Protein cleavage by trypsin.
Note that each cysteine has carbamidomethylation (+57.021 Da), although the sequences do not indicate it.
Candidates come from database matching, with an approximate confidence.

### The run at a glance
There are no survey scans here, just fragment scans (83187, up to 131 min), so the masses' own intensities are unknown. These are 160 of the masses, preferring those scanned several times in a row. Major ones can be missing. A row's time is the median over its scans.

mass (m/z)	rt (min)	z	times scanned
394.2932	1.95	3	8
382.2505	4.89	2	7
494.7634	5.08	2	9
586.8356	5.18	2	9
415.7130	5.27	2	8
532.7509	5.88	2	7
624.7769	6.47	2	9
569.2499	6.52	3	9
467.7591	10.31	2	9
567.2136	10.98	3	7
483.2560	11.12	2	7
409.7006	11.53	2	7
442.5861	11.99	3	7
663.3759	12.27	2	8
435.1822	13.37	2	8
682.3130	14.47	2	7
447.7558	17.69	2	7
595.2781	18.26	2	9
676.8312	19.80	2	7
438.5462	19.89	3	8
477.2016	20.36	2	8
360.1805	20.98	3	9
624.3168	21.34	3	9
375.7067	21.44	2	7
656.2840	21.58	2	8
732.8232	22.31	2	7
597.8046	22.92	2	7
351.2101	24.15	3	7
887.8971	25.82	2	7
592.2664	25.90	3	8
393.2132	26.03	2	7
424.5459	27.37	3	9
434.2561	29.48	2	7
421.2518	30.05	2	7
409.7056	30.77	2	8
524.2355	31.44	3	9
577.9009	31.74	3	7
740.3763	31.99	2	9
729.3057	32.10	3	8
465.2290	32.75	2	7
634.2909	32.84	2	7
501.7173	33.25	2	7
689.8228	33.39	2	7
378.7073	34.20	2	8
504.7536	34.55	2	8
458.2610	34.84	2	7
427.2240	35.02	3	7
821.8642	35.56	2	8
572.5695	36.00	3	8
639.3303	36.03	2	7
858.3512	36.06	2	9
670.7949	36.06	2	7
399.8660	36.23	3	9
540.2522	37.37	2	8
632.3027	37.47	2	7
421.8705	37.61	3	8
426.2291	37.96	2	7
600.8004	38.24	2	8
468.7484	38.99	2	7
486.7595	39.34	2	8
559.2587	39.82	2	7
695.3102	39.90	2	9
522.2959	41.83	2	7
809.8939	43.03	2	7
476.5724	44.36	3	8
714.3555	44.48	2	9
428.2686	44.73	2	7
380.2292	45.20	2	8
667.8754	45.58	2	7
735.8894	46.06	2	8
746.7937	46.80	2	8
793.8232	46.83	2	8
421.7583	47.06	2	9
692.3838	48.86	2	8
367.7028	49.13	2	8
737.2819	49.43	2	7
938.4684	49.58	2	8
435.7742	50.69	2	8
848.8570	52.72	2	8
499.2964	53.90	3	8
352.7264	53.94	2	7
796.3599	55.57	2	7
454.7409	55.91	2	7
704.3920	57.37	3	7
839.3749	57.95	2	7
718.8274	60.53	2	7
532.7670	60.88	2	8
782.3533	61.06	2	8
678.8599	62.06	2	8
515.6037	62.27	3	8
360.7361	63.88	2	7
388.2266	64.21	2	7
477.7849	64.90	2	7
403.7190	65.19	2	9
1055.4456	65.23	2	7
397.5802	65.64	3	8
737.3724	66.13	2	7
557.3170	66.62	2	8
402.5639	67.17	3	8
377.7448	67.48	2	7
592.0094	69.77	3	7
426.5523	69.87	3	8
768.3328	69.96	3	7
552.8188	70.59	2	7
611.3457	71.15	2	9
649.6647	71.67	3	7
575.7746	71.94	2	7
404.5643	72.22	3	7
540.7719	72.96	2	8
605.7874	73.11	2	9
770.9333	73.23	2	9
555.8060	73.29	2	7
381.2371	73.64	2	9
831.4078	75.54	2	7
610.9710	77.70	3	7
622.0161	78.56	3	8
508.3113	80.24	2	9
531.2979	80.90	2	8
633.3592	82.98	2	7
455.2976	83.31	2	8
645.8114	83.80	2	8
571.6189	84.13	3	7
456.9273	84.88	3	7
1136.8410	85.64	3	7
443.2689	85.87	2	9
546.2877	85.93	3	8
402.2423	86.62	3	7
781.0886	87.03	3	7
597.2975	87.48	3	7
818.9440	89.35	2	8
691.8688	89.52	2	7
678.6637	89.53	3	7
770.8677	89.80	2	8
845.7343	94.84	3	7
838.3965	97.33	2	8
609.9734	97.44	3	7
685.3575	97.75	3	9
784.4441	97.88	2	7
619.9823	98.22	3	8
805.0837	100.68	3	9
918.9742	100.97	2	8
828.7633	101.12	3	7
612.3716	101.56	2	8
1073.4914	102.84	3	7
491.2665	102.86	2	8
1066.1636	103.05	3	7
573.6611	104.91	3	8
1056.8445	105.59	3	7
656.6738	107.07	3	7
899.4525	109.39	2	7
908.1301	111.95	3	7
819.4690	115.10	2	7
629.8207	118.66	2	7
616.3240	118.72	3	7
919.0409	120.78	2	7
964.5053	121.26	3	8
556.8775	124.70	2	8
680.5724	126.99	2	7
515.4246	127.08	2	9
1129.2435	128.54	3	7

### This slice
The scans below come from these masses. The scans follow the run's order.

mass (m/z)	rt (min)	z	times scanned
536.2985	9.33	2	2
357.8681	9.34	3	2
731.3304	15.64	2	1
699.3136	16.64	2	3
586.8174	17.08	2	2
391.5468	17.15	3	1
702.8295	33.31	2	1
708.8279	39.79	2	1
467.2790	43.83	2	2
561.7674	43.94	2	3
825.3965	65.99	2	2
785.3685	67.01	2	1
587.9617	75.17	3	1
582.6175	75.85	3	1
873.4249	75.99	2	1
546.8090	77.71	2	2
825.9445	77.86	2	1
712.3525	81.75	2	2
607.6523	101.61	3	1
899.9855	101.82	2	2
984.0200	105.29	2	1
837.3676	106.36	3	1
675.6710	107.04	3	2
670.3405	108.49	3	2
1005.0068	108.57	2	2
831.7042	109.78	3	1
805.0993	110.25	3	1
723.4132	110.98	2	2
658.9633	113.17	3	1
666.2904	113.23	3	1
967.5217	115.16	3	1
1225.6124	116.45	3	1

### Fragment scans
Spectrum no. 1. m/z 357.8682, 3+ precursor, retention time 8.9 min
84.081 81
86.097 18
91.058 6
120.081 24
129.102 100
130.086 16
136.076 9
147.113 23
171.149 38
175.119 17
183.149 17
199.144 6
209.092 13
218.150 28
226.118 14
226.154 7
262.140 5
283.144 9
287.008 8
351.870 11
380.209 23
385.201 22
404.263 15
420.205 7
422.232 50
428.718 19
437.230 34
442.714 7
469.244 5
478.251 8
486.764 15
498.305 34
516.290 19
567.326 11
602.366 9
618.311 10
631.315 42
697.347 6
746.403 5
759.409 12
Candidate: VVNKDNNLR - high, 99%
What each peak is: Imm-K-NH3 = 84.081, Imm-L/I = 86.097, a2 = 171.149, y1 = 175.119, b2 = 199.144, y6++ = 380.209, y7-NH3++ = 428.718, y7++ = 437.230, y8-NH3++ = 478.251, y8++ = 486.764, y4 = 516.290, y5 = 631.315, y6 = 759.409

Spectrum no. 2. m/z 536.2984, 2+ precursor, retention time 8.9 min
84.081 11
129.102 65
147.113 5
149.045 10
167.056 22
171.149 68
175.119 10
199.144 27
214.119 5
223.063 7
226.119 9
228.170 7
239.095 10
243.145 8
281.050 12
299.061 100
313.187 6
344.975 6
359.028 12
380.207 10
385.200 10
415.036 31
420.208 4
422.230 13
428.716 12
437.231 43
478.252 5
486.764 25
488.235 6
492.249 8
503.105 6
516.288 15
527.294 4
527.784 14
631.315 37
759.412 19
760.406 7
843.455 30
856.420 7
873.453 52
Same neutral mass as scan 1, at another charge and at about the same time. Shared peaks include scan 1's b2, y1, y4, y5, y6, y6++, y7++ and y8++.
Candidate: VVNKDNNLR - high, 99%
What each peak is: Imm-K-NH3 = 84.081, a2 = 171.149, y1 = 175.119, b2 = 199.144, internal-VN = 214.119, internal-NK = 243.145, b3 = 313.187, y6++ = 380.207, y7-NH3++ = 428.716, y7++ = 437.231, y8-NH3++ = 478.252, y8++ = 486.764, y4 = 516.288, parent-H2O++ = 527.294, parent-NH3++ = 527.784, y5 = 631.315, y6 = 759.412, y7-NH3 = 856.420, y7 = 873.453

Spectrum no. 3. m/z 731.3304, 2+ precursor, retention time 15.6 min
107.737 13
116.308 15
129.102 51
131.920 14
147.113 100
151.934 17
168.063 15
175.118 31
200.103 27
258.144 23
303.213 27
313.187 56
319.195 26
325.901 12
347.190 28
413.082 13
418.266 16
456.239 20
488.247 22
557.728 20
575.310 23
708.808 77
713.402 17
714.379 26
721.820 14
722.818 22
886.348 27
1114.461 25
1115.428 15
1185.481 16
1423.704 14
Candidate: TPGREDDDVEAEK with an M+1 precursor - medium, 80%
What each peak is: y1-H2O = 129.102, y1 = 147.113, y2-H2O = 258.144, y3 = 347.190, b10++ = 557.728, y5 = 575.310, parent-H2O++ = 721.820, b8 = 886.348, b10 = 1114.461, b11 = 1185.481

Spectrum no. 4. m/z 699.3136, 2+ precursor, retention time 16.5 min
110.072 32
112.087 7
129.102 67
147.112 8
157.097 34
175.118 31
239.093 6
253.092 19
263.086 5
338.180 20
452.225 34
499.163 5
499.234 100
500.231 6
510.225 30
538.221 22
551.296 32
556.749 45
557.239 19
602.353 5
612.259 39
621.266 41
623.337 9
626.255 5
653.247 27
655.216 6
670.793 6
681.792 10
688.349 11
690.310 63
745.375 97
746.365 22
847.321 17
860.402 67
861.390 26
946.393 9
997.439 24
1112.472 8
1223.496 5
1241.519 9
Candidate: none found

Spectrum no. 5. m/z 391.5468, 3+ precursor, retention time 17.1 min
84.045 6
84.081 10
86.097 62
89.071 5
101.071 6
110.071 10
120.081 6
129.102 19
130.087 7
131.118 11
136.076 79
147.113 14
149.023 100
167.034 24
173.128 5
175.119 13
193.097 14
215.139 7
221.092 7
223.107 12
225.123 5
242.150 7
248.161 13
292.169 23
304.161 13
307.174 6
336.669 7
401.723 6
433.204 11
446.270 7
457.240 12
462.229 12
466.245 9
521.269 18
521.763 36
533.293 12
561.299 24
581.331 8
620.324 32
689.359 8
Candidate: LQELQKEER - high, 99%
What each peak is: Imm-E-H2O = 84.045, Imm-K-NH3 = 84.081, Imm-L/I = 86.097, Imm-Q = 101.071, y1 = 175.119, b2-NH3 = 225.123, b2 = 242.150, y2 = 304.161, y5-NH3++ = 336.669, y6++ = 401.723, y3 = 433.204, y7-H2O++ = 457.240, y7++ = 466.245, y8-H2O++ = 521.269, y8-NH3++ = 521.763, y4 = 561.299, y5 = 689.359

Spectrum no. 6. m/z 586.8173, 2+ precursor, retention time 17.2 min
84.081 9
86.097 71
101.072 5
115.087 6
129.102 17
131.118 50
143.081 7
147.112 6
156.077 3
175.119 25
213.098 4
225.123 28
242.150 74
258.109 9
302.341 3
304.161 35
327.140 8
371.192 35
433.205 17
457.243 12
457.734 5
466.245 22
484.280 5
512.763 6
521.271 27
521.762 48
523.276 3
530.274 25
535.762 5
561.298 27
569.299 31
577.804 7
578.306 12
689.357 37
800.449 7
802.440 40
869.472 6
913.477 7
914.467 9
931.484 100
Same neutral mass as scan 5, in a different charge state and at about the same time. Recurring here: scan 5's b2, y1, y2, y3, y4, y5 and y7++.
Candidate: LQELQKEER - high, 99%
What each peak is: Imm-K-NH3 = 84.081, Imm-L/I = 86.097, Imm-Q = 101.072, y1 = 175.119, b2-NH3 = 225.123, b2 = 242.150, internal-QE = 258.109, y2 = 304.161, b3 = 371.192, y3 = 433.205, y7-H2O++ = 457.243, y7-NH3++ = 457.734, y7++ = 466.245, b4 = 484.280, y8-H2O++ = 521.271, y8-NH3++ = 521.762, y8++ = 530.274, y4 = 561.298, parent-NH3++ = 578.306, y5 = 689.357, y6 = 802.440, b7 = 869.472, y7-H2O = 913.477, y7 = 931.484

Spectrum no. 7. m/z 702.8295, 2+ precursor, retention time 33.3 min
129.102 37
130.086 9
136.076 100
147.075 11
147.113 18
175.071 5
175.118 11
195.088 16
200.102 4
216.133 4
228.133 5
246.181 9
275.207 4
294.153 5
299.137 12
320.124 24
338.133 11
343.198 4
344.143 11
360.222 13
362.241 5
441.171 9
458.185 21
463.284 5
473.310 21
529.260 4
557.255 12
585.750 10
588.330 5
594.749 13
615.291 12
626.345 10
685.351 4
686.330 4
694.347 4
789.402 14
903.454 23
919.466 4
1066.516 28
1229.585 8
Candidate: SSYYNYYTSKK with an M+1 precursor - high, 99%
What each peak is: y1-H2O = 129.102, y1-NH3 = 130.086, Imm-Y = 136.076, a2 = 147.075, y1 = 147.113, b2 = 175.071, internal-SK = 216.133, y2 = 275.207, b3-H2O = 320.124, b3 = 338.133, y3 = 362.241, y4 = 463.284, y9++ = 615.291, y5 = 626.345, y6 = 789.402, y7 = 903.454, y8 = 1066.516, y9 = 1229.585

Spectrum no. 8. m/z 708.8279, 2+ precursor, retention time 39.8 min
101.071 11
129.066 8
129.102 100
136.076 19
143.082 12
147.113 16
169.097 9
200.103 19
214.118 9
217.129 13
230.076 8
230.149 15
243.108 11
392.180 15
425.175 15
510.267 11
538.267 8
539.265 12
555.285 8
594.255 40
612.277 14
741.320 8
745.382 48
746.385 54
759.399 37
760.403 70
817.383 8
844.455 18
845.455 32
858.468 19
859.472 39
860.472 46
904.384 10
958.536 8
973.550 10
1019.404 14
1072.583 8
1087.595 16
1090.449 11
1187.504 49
Candidate: KTPADYEAFCSK - high, 99%
What each peak is: y1-H2O = 129.102, Imm-Y = 136.076, y1 = 147.113, b2 = 230.149, y10++ = 594.255, y5 = 612.277, y6 = 741.320, y7 = 904.384, y8 = 1019.404, y9 = 1090.449, y10 = 1187.504

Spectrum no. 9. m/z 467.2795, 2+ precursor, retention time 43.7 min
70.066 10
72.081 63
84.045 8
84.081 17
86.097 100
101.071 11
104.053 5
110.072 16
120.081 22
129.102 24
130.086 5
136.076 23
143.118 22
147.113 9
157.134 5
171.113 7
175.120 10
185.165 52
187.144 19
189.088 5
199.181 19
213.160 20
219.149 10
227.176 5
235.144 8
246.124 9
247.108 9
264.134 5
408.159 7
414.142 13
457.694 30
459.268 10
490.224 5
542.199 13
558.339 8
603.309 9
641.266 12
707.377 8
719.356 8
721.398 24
Candidate: unidentified

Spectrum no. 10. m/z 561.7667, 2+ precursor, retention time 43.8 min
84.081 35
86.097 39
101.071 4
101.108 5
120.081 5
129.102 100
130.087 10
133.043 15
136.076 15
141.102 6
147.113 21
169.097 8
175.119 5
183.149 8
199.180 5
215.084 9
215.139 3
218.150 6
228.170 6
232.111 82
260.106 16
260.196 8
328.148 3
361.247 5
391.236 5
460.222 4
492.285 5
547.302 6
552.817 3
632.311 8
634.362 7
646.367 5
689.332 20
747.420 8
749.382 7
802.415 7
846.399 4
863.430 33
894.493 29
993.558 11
Candidate: CVNDAATMIK - high, 99%
What each peak is: Imm-K-NH3 = 84.081, Imm-L/I = 86.097, Imm-K = 101.108, y1-H2O = 129.102, y1-NH3 = 130.087, a1 = 133.043, y1 = 147.113, a2 = 232.111, b2 = 260.106, y2 = 260.196, y3 = 391.236, y4 = 492.285, y6 = 634.362, y7 = 749.382, y8-NH3 = 846.399, y8 = 863.430

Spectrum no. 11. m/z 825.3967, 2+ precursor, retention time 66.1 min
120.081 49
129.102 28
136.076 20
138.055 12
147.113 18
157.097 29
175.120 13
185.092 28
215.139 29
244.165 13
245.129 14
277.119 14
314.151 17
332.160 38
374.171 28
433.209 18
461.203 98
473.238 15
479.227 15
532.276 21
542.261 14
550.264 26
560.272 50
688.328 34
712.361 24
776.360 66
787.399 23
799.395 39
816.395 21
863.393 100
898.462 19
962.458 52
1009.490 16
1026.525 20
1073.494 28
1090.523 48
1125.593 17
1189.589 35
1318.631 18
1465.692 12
Candidate: SPFEVNVGMALGDAN(+0.98)K - medium, 70%; alternatively SPFEVN(+0.98)VGMALGDANK - very low, 10%
What each peak is under the best match: Imm-F = 120.081, y1-H2O = 129.102, y1 = 147.113, a2 = 157.097, b2 = 185.092, internal-PF = 245.129, internal-FE = 277.119, b3-H2O = 314.151, b3 = 332.160, internal-PFE = 374.171, a4 = 433.209, b4 = 461.203, internal-PFEV = 473.238, a5 = 532.276, b5-H2O = 542.261, b5 = 560.272, parent-H2O++ = 816.395, y11-NH3 = 1073.494, y11 = 1090.523, y12 = 1189.589, y13 = 1318.631, y14 = 1465.692

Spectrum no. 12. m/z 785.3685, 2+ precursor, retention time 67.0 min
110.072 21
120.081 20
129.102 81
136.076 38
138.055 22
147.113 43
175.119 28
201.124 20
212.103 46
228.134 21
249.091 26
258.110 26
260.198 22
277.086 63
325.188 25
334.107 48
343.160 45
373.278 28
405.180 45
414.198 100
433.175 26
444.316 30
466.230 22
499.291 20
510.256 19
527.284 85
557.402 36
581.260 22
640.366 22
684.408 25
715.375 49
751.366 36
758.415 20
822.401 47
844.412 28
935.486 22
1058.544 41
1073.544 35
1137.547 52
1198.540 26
Candidate: AEGIYFYDYDGKK with an M+1 precursor - very low, 35%; alternatively PGGGADGGPEASGAARSR - very low, 15%
What each peak is under the best match: Imm-F = 120.081, y1-H2O = 129.102, Imm-Y = 136.076, y1 = 147.113, b3 = 258.110, y9 = 1198.540

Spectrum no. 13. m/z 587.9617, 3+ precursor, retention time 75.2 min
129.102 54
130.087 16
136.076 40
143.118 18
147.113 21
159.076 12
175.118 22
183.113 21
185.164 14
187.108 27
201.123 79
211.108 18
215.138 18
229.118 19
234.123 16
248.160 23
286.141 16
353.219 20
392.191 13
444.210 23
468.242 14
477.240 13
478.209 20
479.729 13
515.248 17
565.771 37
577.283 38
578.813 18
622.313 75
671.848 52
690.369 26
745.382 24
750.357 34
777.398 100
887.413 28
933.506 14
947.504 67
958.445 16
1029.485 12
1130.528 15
Candidate: ASNFVLTAAHCISNTR - high, 99%
What each peak is: b2 = 159.076, y1 = 175.118, y7++ = 444.210, y4 = 477.240, y8++ = 479.729, y9++ = 515.248, y10++ = 565.771, y11++ = 622.313, y12++ = 671.848, y13++ = 745.382, y6 = 750.357, y7 = 887.413, y8 = 958.445, y9 = 1029.485, y10 = 1130.528

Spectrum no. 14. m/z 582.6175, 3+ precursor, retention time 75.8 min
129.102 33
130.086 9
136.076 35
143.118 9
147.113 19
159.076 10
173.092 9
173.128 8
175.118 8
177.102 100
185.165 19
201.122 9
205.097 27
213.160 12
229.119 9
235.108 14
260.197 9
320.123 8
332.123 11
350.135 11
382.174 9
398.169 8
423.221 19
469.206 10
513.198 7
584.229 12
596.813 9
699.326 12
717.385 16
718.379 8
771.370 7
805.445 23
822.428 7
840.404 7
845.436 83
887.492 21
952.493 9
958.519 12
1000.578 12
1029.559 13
Candidate: GFDSFYAIPAKDDTAK - fairly high, 90%
What each peak is: y1-H2O = 129.102, y1-NH3 = 130.086, Imm-Y = 136.076, y1 = 147.113, internal-TA = 173.092, a2 = 177.102, y2-NH3 = 201.122, b2 = 205.097, internal-SF = 235.108, b3 = 320.123, internal-FDS-H2O = 332.123, internal-FDS = 350.135, internal-FYA = 382.174, internal-SFY = 398.169, y8++ = 423.221, internal-SFYA = 469.206, internal-DSFY = 513.198, y11++ = 596.813, y14++ = 771.370, y8 = 845.436, y9 = 958.519, y10 = 1029.559

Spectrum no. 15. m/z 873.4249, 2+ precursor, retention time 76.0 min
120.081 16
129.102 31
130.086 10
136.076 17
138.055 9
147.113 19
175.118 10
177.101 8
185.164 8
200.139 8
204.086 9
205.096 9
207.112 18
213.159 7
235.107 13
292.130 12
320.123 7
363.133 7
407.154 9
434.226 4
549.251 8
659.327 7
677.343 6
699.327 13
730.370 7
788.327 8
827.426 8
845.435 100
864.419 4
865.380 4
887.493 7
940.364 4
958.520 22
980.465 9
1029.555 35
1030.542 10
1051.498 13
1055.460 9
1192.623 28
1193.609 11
The same neutral mass as scan 14, in a different charge state and at about the same time. Recurring here: scan 14's b2, b3, y1, y8, y9 and y10.
Candidate: GFDSFYAIPAKDDTAK - high, 99%
What each peak is: Imm-F = 120.081, y1-H2O = 129.102, y1-NH3 = 130.086, Imm-Y = 136.076, y1 = 147.113, a2 = 177.101, y2-H2O = 200.139, b2 = 205.096, internal-SF-CO = 207.112, internal-SF = 235.107, a3 = 292.130, b3 = 320.123, b4 = 407.154, y4 = 434.226, y5 = 549.251, y6-H2O = 659.327, y6 = 677.343, y7-H2O = 730.370, b7 = 788.327, y8-H2O = 827.426, y8 = 845.435, parent-H2O++ = 864.419, y9 = 958.520, b9-H2O = 980.465, y10 = 1029.555, b10-H2O = 1051.498, y11 = 1192.623

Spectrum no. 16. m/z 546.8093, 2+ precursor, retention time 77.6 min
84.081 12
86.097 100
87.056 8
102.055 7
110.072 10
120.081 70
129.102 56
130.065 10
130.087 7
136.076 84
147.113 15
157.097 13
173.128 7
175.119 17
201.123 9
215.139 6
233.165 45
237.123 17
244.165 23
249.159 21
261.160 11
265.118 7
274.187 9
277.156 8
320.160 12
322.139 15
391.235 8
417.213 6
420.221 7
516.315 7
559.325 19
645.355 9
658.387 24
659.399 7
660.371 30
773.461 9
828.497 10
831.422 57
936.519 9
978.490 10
Candidate: GVYITPAFPK - fairly high, 95%
What each peak is: Imm-K-NH3 = 84.081, Imm-L/I = 86.097, Imm-F = 120.081, a2 = 129.102, y1-NH3 = 130.087, Imm-Y = 136.076, y1 = 147.113, b2 = 157.097, internal-IT = 215.139, y2 = 244.165, internal-YI-CO = 249.159, internal-YI = 277.156, b3 = 320.160, y3 = 391.235, internal-TPAF = 417.213, y5 = 559.325, y6 = 660.371, y7 = 773.461, y8 = 936.519
Probably co-isolated: LFGEEIEVR (2+, m/z 546.29): y1 = 175.119, b2 = 261.160, y2 = 274.187, y4 = 516.315, y5 = 645.355, y7 = 831.422, y8 = 978.490

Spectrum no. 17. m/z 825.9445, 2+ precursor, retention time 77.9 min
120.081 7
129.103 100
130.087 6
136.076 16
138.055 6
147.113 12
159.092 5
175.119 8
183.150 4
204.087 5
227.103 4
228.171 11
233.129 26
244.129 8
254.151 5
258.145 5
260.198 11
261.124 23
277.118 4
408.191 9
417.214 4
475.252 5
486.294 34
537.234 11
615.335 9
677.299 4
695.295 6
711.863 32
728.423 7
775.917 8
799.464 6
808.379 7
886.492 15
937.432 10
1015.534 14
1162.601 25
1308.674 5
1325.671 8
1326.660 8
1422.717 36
Candidate: not identified

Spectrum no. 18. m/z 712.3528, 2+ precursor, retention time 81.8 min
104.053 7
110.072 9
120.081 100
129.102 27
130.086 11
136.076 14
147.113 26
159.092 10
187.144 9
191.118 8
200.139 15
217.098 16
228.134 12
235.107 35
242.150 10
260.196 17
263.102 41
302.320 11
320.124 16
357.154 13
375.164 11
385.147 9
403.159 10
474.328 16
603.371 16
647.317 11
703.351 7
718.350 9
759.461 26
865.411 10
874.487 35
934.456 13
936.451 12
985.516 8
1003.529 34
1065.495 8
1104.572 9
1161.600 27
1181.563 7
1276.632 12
Candidate: FDGTEDGVETIIK - high, 99%
What each peak is: Imm-F = 120.081, y1-H2O = 129.102, y1-NH3 = 130.086, y1 = 147.113, a2 = 235.107, y2 = 260.196, b2 = 263.102, b3 = 320.124, b4-H2O = 403.159, y4 = 474.328, y5 = 603.371, parent-H2O++ = 703.351, y7 = 759.461, y8 = 874.487, y9-H2O = 985.516, y9 = 1003.529, y10 = 1104.572, y11 = 1161.600, y12 = 1276.632

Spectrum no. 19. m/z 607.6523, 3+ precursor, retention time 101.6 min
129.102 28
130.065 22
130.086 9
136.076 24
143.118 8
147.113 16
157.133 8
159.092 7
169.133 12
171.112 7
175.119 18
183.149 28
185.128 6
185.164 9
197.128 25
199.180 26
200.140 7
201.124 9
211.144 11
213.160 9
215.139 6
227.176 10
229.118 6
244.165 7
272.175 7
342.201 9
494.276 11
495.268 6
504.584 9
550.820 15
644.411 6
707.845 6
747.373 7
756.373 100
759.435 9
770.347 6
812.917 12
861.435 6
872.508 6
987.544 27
Candidate: VPIPTGSVTELVAVCEK + a sodium ion in place of a proton (+21.982 Da) (site open) - low, 40%
What each peak is: y1-H2O = 129.102, y1-NH3 = 130.086, y1 = 147.113, a2 = 169.133, b2 = 197.128, y14+++ = 504.584, y13++ = 707.845, y14-H2O++ = 747.373, y14++ = 756.373, y15++ = 812.917, y16++ = 861.435

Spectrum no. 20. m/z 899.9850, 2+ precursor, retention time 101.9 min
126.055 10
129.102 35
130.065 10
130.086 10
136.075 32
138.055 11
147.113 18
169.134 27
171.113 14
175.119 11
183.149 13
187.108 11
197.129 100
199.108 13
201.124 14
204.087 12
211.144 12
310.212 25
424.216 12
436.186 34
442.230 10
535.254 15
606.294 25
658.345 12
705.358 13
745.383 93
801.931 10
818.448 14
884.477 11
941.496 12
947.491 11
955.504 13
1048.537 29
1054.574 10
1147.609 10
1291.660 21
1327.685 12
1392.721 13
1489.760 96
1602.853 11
Candidate: VPIPTGSVTELVAVCEK - high, 99%
What each peak is: y1-H2O = 129.102, y1-NH3 = 130.086, y1 = 147.113, a2 = 169.134, internal-VA = 171.113, internal-PI-CO = 183.149, internal-SV = 187.108, b2 = 197.129, internal-PT = 199.108, internal-VT = 201.124, internal-PI = 211.144, b3 = 310.212, y3 = 436.186, internal-PTGSV = 442.230, y4 = 535.254, y5 = 606.294, y6 = 705.358, y14++ = 745.383, y15++ = 801.931, y7 = 818.448, y8 = 947.491, y9 = 1048.537, y10 = 1147.609, y12 = 1291.660, y13 = 1392.721, y14 = 1489.760, y15 = 1602.853

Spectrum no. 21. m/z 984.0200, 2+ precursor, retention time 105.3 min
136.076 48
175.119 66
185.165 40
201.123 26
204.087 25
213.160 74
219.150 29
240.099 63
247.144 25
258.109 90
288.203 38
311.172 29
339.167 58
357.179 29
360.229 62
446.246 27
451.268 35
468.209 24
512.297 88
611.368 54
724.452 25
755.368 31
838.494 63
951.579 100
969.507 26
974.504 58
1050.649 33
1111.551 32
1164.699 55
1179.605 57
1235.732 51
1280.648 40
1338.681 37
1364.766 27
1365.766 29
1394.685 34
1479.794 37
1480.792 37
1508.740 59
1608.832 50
Candidate: IVFVNNTGDDIQSLYIR - high, 99%
What each peak is: Imm-Y = 136.076, y1 = 175.119, a2 = 185.165, b2 = 213.160, y2 = 288.203, internal-DIQ = 357.179, b3 = 360.229, y3 = 451.268, y10 = 1179.605, y11 = 1280.648, y12 = 1394.685, y13 = 1508.740

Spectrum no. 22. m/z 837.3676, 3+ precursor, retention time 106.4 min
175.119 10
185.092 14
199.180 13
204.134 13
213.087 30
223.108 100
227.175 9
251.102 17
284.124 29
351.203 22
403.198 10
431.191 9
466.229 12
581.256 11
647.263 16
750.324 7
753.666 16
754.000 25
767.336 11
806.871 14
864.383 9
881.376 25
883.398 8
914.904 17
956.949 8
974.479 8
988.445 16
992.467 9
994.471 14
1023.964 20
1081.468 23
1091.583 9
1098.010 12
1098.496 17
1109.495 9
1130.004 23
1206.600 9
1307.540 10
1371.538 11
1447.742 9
Candidate: SYPDAFTDLKDM(+15.99)DINWDDFGK with an M+1 precursor - high, 99%
What each peak is: internal-PD-CO = 185.092, y2 = 204.134, internal-PD = 213.087, a2 = 223.108, b2 = 251.102, internal-PDA = 284.124, y3 = 351.203, internal-PDAF = 431.191, y4 = 466.229, y5 = 581.256, internal-PDAFTD = 647.263, y12++ = 750.324, y19+++ = 753.666, y19+++ 13C = 754.000, y6 = 767.336, y13++ = 806.871, y14++ = 864.383, y7 = 881.376, y15++ = 914.904, y16++ = 988.445, y8 = 994.471, y17++ = 1023.964, y18++ = 1081.468, y9 = 1109.495, y19++ = 1130.004, y11 = 1371.538

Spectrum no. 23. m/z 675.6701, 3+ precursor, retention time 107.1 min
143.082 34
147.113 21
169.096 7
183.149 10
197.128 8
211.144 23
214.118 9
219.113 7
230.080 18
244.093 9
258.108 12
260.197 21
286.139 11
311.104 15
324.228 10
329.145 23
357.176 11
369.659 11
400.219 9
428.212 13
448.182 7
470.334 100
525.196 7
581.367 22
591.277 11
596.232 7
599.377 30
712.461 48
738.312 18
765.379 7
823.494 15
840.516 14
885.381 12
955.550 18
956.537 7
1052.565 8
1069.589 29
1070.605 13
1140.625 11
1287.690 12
Candidate: AAADVYM(+15.99)FANDQLEPLIK - high, 99%
What each peak is: b2 = 143.082, y1 = 147.113, internal-PL-CO = 183.149, internal-PL = 211.144, b3 = 214.118, internal-FA = 219.113, internal-DQ = 244.093, internal-AAD = 258.108, y2 = 260.197, internal-ADV = 286.139, internal-YM(+15.99) = 311.104, internal-PLI = 324.228, b4 = 329.145, internal-DQL = 357.176, a5 = 400.219, b5 = 428.212, internal-FAND = 448.182, y4 = 470.334, y5-H2O = 581.367, b6 = 591.277, y5 = 599.377, y6 = 712.461, b7 = 738.312, y7-NH3 = 823.494, y7 = 840.516, b8 = 885.381, y8 = 955.550, y9-NH3 = 1052.565, y9 = 1069.589, y10 = 1140.625, y11 = 1287.690

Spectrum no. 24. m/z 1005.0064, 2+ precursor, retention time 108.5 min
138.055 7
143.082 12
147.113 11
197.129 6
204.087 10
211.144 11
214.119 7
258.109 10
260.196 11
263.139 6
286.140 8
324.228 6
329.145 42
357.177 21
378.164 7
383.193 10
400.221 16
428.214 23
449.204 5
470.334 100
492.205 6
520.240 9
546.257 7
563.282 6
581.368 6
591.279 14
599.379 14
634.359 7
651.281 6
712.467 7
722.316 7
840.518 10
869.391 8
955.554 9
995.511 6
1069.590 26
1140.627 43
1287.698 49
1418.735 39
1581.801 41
Against scan 23, the neutral mass is about 15.99 Da lighter. Recurring here: that scan's y4, y5, y6, y7, y8, y9, y10 and y11. Shifted by that mass: that scan's b7 to 722.316, b8 to 869.391.
Candidate: AAADVYMFANDQLEPLIK - high, 99%
What each peak is: b2 = 143.082, y1 = 147.113, internal-PL = 211.144, b3 = 214.119, internal-AAD = 258.109, y2 = 260.196, internal-VY = 263.139, internal-ADV = 286.140, internal-PLI = 324.228, b4 = 329.145, internal-DQL = 357.177, internal-DVY = 378.164, a5 = 400.221, b5 = 428.214, internal-ADVY = 449.204, y4 = 470.334, a6 = 563.282, y5-H2O = 581.368, b6 = 591.279, y5 = 599.379, y6 = 712.467, b7 = 722.316, y7 = 840.518, b8 = 869.391, y8 = 955.554, y9 = 1069.590, y10 = 1140.627, y11 = 1287.698, y12 = 1418.735, y13 = 1581.801

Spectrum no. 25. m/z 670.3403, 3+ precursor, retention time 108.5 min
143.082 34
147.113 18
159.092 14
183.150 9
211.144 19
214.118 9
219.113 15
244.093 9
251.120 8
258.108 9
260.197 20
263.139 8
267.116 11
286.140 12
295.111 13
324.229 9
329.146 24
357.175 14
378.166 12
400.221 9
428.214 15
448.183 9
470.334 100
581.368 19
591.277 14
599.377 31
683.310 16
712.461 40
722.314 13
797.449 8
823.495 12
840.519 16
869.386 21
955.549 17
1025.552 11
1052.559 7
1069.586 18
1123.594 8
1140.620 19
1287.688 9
Same neutral mass as scan 24, at another charge and at about the same time. Shared peaks include scan 24's y4, y5, y6, y7, y8, y9, y10 and y11.
Candidate: AAADVYMFANDQLEPLIK - high, 99%
What each peak is: b2 = 143.082, y1 = 147.113, internal-PL-CO = 183.150, internal-PL = 211.144, b3 = 214.118, internal-FA = 219.113, internal-DQ = 244.093, internal-AAD = 258.108, y2 = 260.197, internal-VY = 263.139, internal-YM-CO = 267.116, internal-ADV = 286.140, internal-YM = 295.111, internal-PLI = 324.229, b4 = 329.146, internal-DQL = 357.175, internal-DVY = 378.166, a5 = 400.221, b5 = 428.214, internal-FAND = 448.183, y4 = 470.334, y5-H2O = 581.368, b6 = 591.277, y5 = 599.377, y6 = 712.461, b7 = 722.314, y7-NH3 = 823.495, y7 = 840.519, b8 = 869.386, y8 = 955.549, y9-NH3 = 1052.559, y9 = 1069.586, y10-NH3 = 1123.594, y10 = 1140.620, y11 = 1287.688

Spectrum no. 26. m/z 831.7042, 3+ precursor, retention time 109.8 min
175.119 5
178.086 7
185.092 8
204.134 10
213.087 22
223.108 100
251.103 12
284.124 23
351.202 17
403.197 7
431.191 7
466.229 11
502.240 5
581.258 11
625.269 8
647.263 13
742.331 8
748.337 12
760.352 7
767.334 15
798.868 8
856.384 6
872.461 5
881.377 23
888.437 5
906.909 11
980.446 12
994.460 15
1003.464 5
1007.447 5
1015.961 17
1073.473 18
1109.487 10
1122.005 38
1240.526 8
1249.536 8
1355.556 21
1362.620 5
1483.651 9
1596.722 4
Candidate: SYPDAFTDLKDMDINWDDFGK - high, 99%
What each peak is: internal-PD-CO = 185.092, y2 = 204.134, internal-PD = 213.087, a2 = 223.108, b2 = 251.103, internal-PDA = 284.124, y3 = 351.202, internal-PDAF = 431.191, y4 = 466.229, y5 = 581.258, internal-PDAFTD = 647.263, y12++ = 742.331, y19+++ = 748.337, y6 = 767.334, y13++ = 798.868, y14++ = 856.384, y7 = 881.377, y15++ = 906.909, y16++ = 980.446, y8 = 994.460, y17-NH3++ = 1007.447, y17++ = 1015.961, y18++ = 1073.473, y9 = 1109.487, y19++ = 1122.005, y10 = 1240.526, y11 = 1355.556, y12 = 1483.651, y13 = 1596.722

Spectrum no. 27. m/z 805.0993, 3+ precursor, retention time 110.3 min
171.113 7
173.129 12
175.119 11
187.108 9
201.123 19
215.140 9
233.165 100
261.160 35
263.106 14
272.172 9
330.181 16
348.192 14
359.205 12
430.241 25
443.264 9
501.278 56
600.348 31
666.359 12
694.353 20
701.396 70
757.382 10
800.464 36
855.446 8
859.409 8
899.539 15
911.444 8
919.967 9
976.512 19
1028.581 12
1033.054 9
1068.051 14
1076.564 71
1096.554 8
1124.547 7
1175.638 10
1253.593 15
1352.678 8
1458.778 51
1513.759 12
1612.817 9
Candidate: FISLLENHPWFEVVTVAASPR with an M+1 precursor - high, 99%
What each peak is: internal-VA = 171.113, internal-IS-CO = 173.129, y1 = 175.119, internal-IS = 201.123, a2 = 233.165, b2 = 261.160, y2 = 272.172, b3-H2O = 330.181, b3 = 348.192, y3 = 359.205, y4 = 430.241, b4-H2O = 443.264, y5 = 501.278, y6 = 600.348, y7 = 701.396, b12++ = 757.382, y8 = 800.464, y15++ = 855.446, y9 = 899.539, y16-NH3++ = 911.444, y16++ = 919.967, y17++ = 976.512, y10 = 1028.581, y18++ = 1033.054, y19-NH3++ = 1068.051, y19++ = 1076.564, y11 = 1175.638, y13 = 1458.778, b12 = 1513.759, b13 = 1612.817

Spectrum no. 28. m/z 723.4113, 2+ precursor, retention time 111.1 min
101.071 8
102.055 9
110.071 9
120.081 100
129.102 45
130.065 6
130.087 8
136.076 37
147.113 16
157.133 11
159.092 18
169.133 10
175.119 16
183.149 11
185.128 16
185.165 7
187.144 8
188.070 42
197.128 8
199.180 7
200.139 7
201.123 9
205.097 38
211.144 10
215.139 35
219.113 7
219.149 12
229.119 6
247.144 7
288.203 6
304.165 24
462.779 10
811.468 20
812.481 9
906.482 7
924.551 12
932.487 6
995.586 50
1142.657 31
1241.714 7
Candidate: KLQVGGEVLAFVW - fairly high, 90%
What each peak is: Imm-Q = 101.071, Imm-E = 102.055, Imm-F = 120.081, internal-LA-CO = 157.133, Imm-W = 159.092, internal-LA = 185.128, internal-EV-CO = 201.123, y1 = 205.097, internal-AF = 219.113, internal-FV-CO = 219.149, internal-EV = 229.119, internal-FV = 247.144, y2 = 304.165, b9++ = 462.779, b8 = 811.468, b9 = 924.551, b10 = 995.586, b11 = 1142.657, b12 = 1241.714

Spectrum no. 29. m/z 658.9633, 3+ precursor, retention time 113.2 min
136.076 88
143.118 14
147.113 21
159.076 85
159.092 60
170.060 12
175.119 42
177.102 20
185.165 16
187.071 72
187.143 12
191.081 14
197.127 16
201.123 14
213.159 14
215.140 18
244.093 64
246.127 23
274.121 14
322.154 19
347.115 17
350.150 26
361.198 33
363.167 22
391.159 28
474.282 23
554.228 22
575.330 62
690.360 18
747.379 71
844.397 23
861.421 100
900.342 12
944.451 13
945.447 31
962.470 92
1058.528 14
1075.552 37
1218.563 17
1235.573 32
Candidate: DAGFYWCLTNGDTLWR - high, 99%
What each peak is: Imm-Y = 136.076, a2 = 159.076, Imm-W = 159.092, y1 = 175.119, b2 = 187.071, internal-LT-CO = 187.143, internal-LT-H2O = 197.127, internal-LT = 215.140, b3 = 244.093, internal-CL-CO = 246.127, internal-CL = 274.121, internal-YW-CO = 322.154, internal-WC = 347.115, internal-YW = 350.150, y2 = 361.198, a4 = 363.167, b4 = 391.159, y3 = 474.282, b5 = 554.228, y4 = 575.330, y5 = 690.360, y6 = 747.379, y7-NH3 = 844.397, y7 = 861.421, b7 = 900.342, y8-H2O = 944.451, y8-NH3 = 945.447, y8 = 962.470, y9-NH3 = 1058.528, y9 = 1075.552, y10-NH3 = 1218.563

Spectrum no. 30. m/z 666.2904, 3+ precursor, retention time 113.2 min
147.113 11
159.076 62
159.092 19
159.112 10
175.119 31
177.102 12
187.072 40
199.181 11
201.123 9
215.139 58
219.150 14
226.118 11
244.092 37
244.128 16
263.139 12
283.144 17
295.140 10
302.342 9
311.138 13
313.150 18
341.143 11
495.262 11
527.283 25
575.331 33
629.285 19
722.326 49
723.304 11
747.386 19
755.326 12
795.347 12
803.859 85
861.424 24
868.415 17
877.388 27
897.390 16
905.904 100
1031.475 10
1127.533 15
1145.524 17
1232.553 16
Candidate: unknown

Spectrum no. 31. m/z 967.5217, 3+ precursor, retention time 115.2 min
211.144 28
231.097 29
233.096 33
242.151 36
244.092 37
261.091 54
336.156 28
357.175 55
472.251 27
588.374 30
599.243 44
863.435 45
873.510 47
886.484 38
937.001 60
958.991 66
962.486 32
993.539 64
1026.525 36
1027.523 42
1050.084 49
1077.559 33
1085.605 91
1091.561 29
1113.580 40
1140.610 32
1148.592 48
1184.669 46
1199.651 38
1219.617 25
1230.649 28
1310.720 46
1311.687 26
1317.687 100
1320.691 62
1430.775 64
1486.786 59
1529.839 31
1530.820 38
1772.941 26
Candidate: EMLQDIAILTGGQVISDELGLDLKEAK with an M+1 precursor - high, 99%
What each peak is: a2 = 233.096, internal-LQ = 242.151, internal-QD = 244.092, b2 = 261.091, internal-LQD = 357.175, y5 = 588.374, b5-H2O = 599.243, y8 = 873.510, y17++ = 886.484, y18++ = 937.001, y19++ = 993.539, y20++ = 1050.084, y21++ = 1085.605, y23++ = 1199.651, y11 = 1230.649, y12 = 1317.687, y13 = 1430.775, y14 = 1529.839

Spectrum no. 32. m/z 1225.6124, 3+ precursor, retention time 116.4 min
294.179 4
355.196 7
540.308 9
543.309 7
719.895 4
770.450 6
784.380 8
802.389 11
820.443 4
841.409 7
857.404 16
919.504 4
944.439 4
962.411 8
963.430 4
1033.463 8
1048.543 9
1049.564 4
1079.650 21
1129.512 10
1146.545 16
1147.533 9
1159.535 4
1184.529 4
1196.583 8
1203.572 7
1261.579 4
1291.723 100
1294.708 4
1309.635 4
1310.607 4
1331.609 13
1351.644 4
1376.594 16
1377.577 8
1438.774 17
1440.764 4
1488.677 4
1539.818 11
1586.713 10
Candidate: NVTTGDTLCAIDDPITLDSMTFPDPVIQVAVEPK with an M+2 precursor - fairly high, 90%
What each peak is: y3-H2O = 355.196, y5 = 543.309, y13++ = 719.895, y7 = 770.450, b8-H2O = 784.380, b8 = 802.389, b9 = 962.411, b10 = 1033.463, y10 = 1079.650, b11-NH3 = 1129.512, b11 = 1146.545, b12 = 1261.579, y12 = 1291.723, b13 = 1376.594, y13 = 1438.774, y14 = 1539.818, b15 = 1586.713

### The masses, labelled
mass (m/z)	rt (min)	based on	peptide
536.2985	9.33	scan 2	VVNKDNNLR
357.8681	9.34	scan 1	VVNKDNNLR
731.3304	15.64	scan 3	TPGREDDDVEAEK with an M+1 precursor (uncertain)
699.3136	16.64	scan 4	unlabelled
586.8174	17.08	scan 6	LQELQKEER
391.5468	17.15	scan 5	LQELQKEER
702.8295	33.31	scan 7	SSYYNYYTSKK with an M+1 precursor
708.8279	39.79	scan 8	KTPADYEAFCSK
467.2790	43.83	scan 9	unlabelled
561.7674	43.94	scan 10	CVNDAATMIK
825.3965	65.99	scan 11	SPFEVNVGMALGDAN(+0.98)K (uncertain)
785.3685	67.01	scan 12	AEGIYFYDYDGKK with an M+1 precursor (only a guess)
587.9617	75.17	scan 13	ASNFVLTAAHCISNTR
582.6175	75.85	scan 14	GFDSFYAIPAKDDTAK
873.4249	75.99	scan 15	GFDSFYAIPAKDDTAK
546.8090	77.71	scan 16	GVYITPAFPK
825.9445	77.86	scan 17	unlabelled
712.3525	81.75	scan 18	FDGTEDGVETIIK
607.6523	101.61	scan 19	VPIPTGSVTELVAVCEK and a sodium ion in place of a proton (+21.982 Da), position not fixed by the fragments (only a guess)
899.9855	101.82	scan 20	VPIPTGSVTELVAVCEK
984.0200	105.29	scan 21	IVFVNNTGDDIQSLYIR
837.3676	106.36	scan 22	SYPDAFTDLKDM(+15.99)DINWDDFGK with an M+1 precursor
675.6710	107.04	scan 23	AAADVYM(+15.99)FANDQLEPLIK
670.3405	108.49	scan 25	AAADVYMFANDQLEPLIK
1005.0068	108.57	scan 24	AAADVYMFANDQLEPLIK
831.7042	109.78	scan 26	SYPDAFTDLKDMDINWDDFGK
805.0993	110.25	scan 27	FISLLENHPWFEVVTVAASPR with an M+1 precursor
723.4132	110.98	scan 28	KLQVGGEVLAFVW
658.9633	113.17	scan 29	DAGFYWCLTNGDTLWR
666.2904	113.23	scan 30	unlabelled
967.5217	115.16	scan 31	EMLQDIAILTGGQVISDELGLDLKEAK with an M+1 precursor
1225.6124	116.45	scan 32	NVTTGDTLCAIDDPITLDSMTFPDPVIQVAVEPK with an M+2 precursor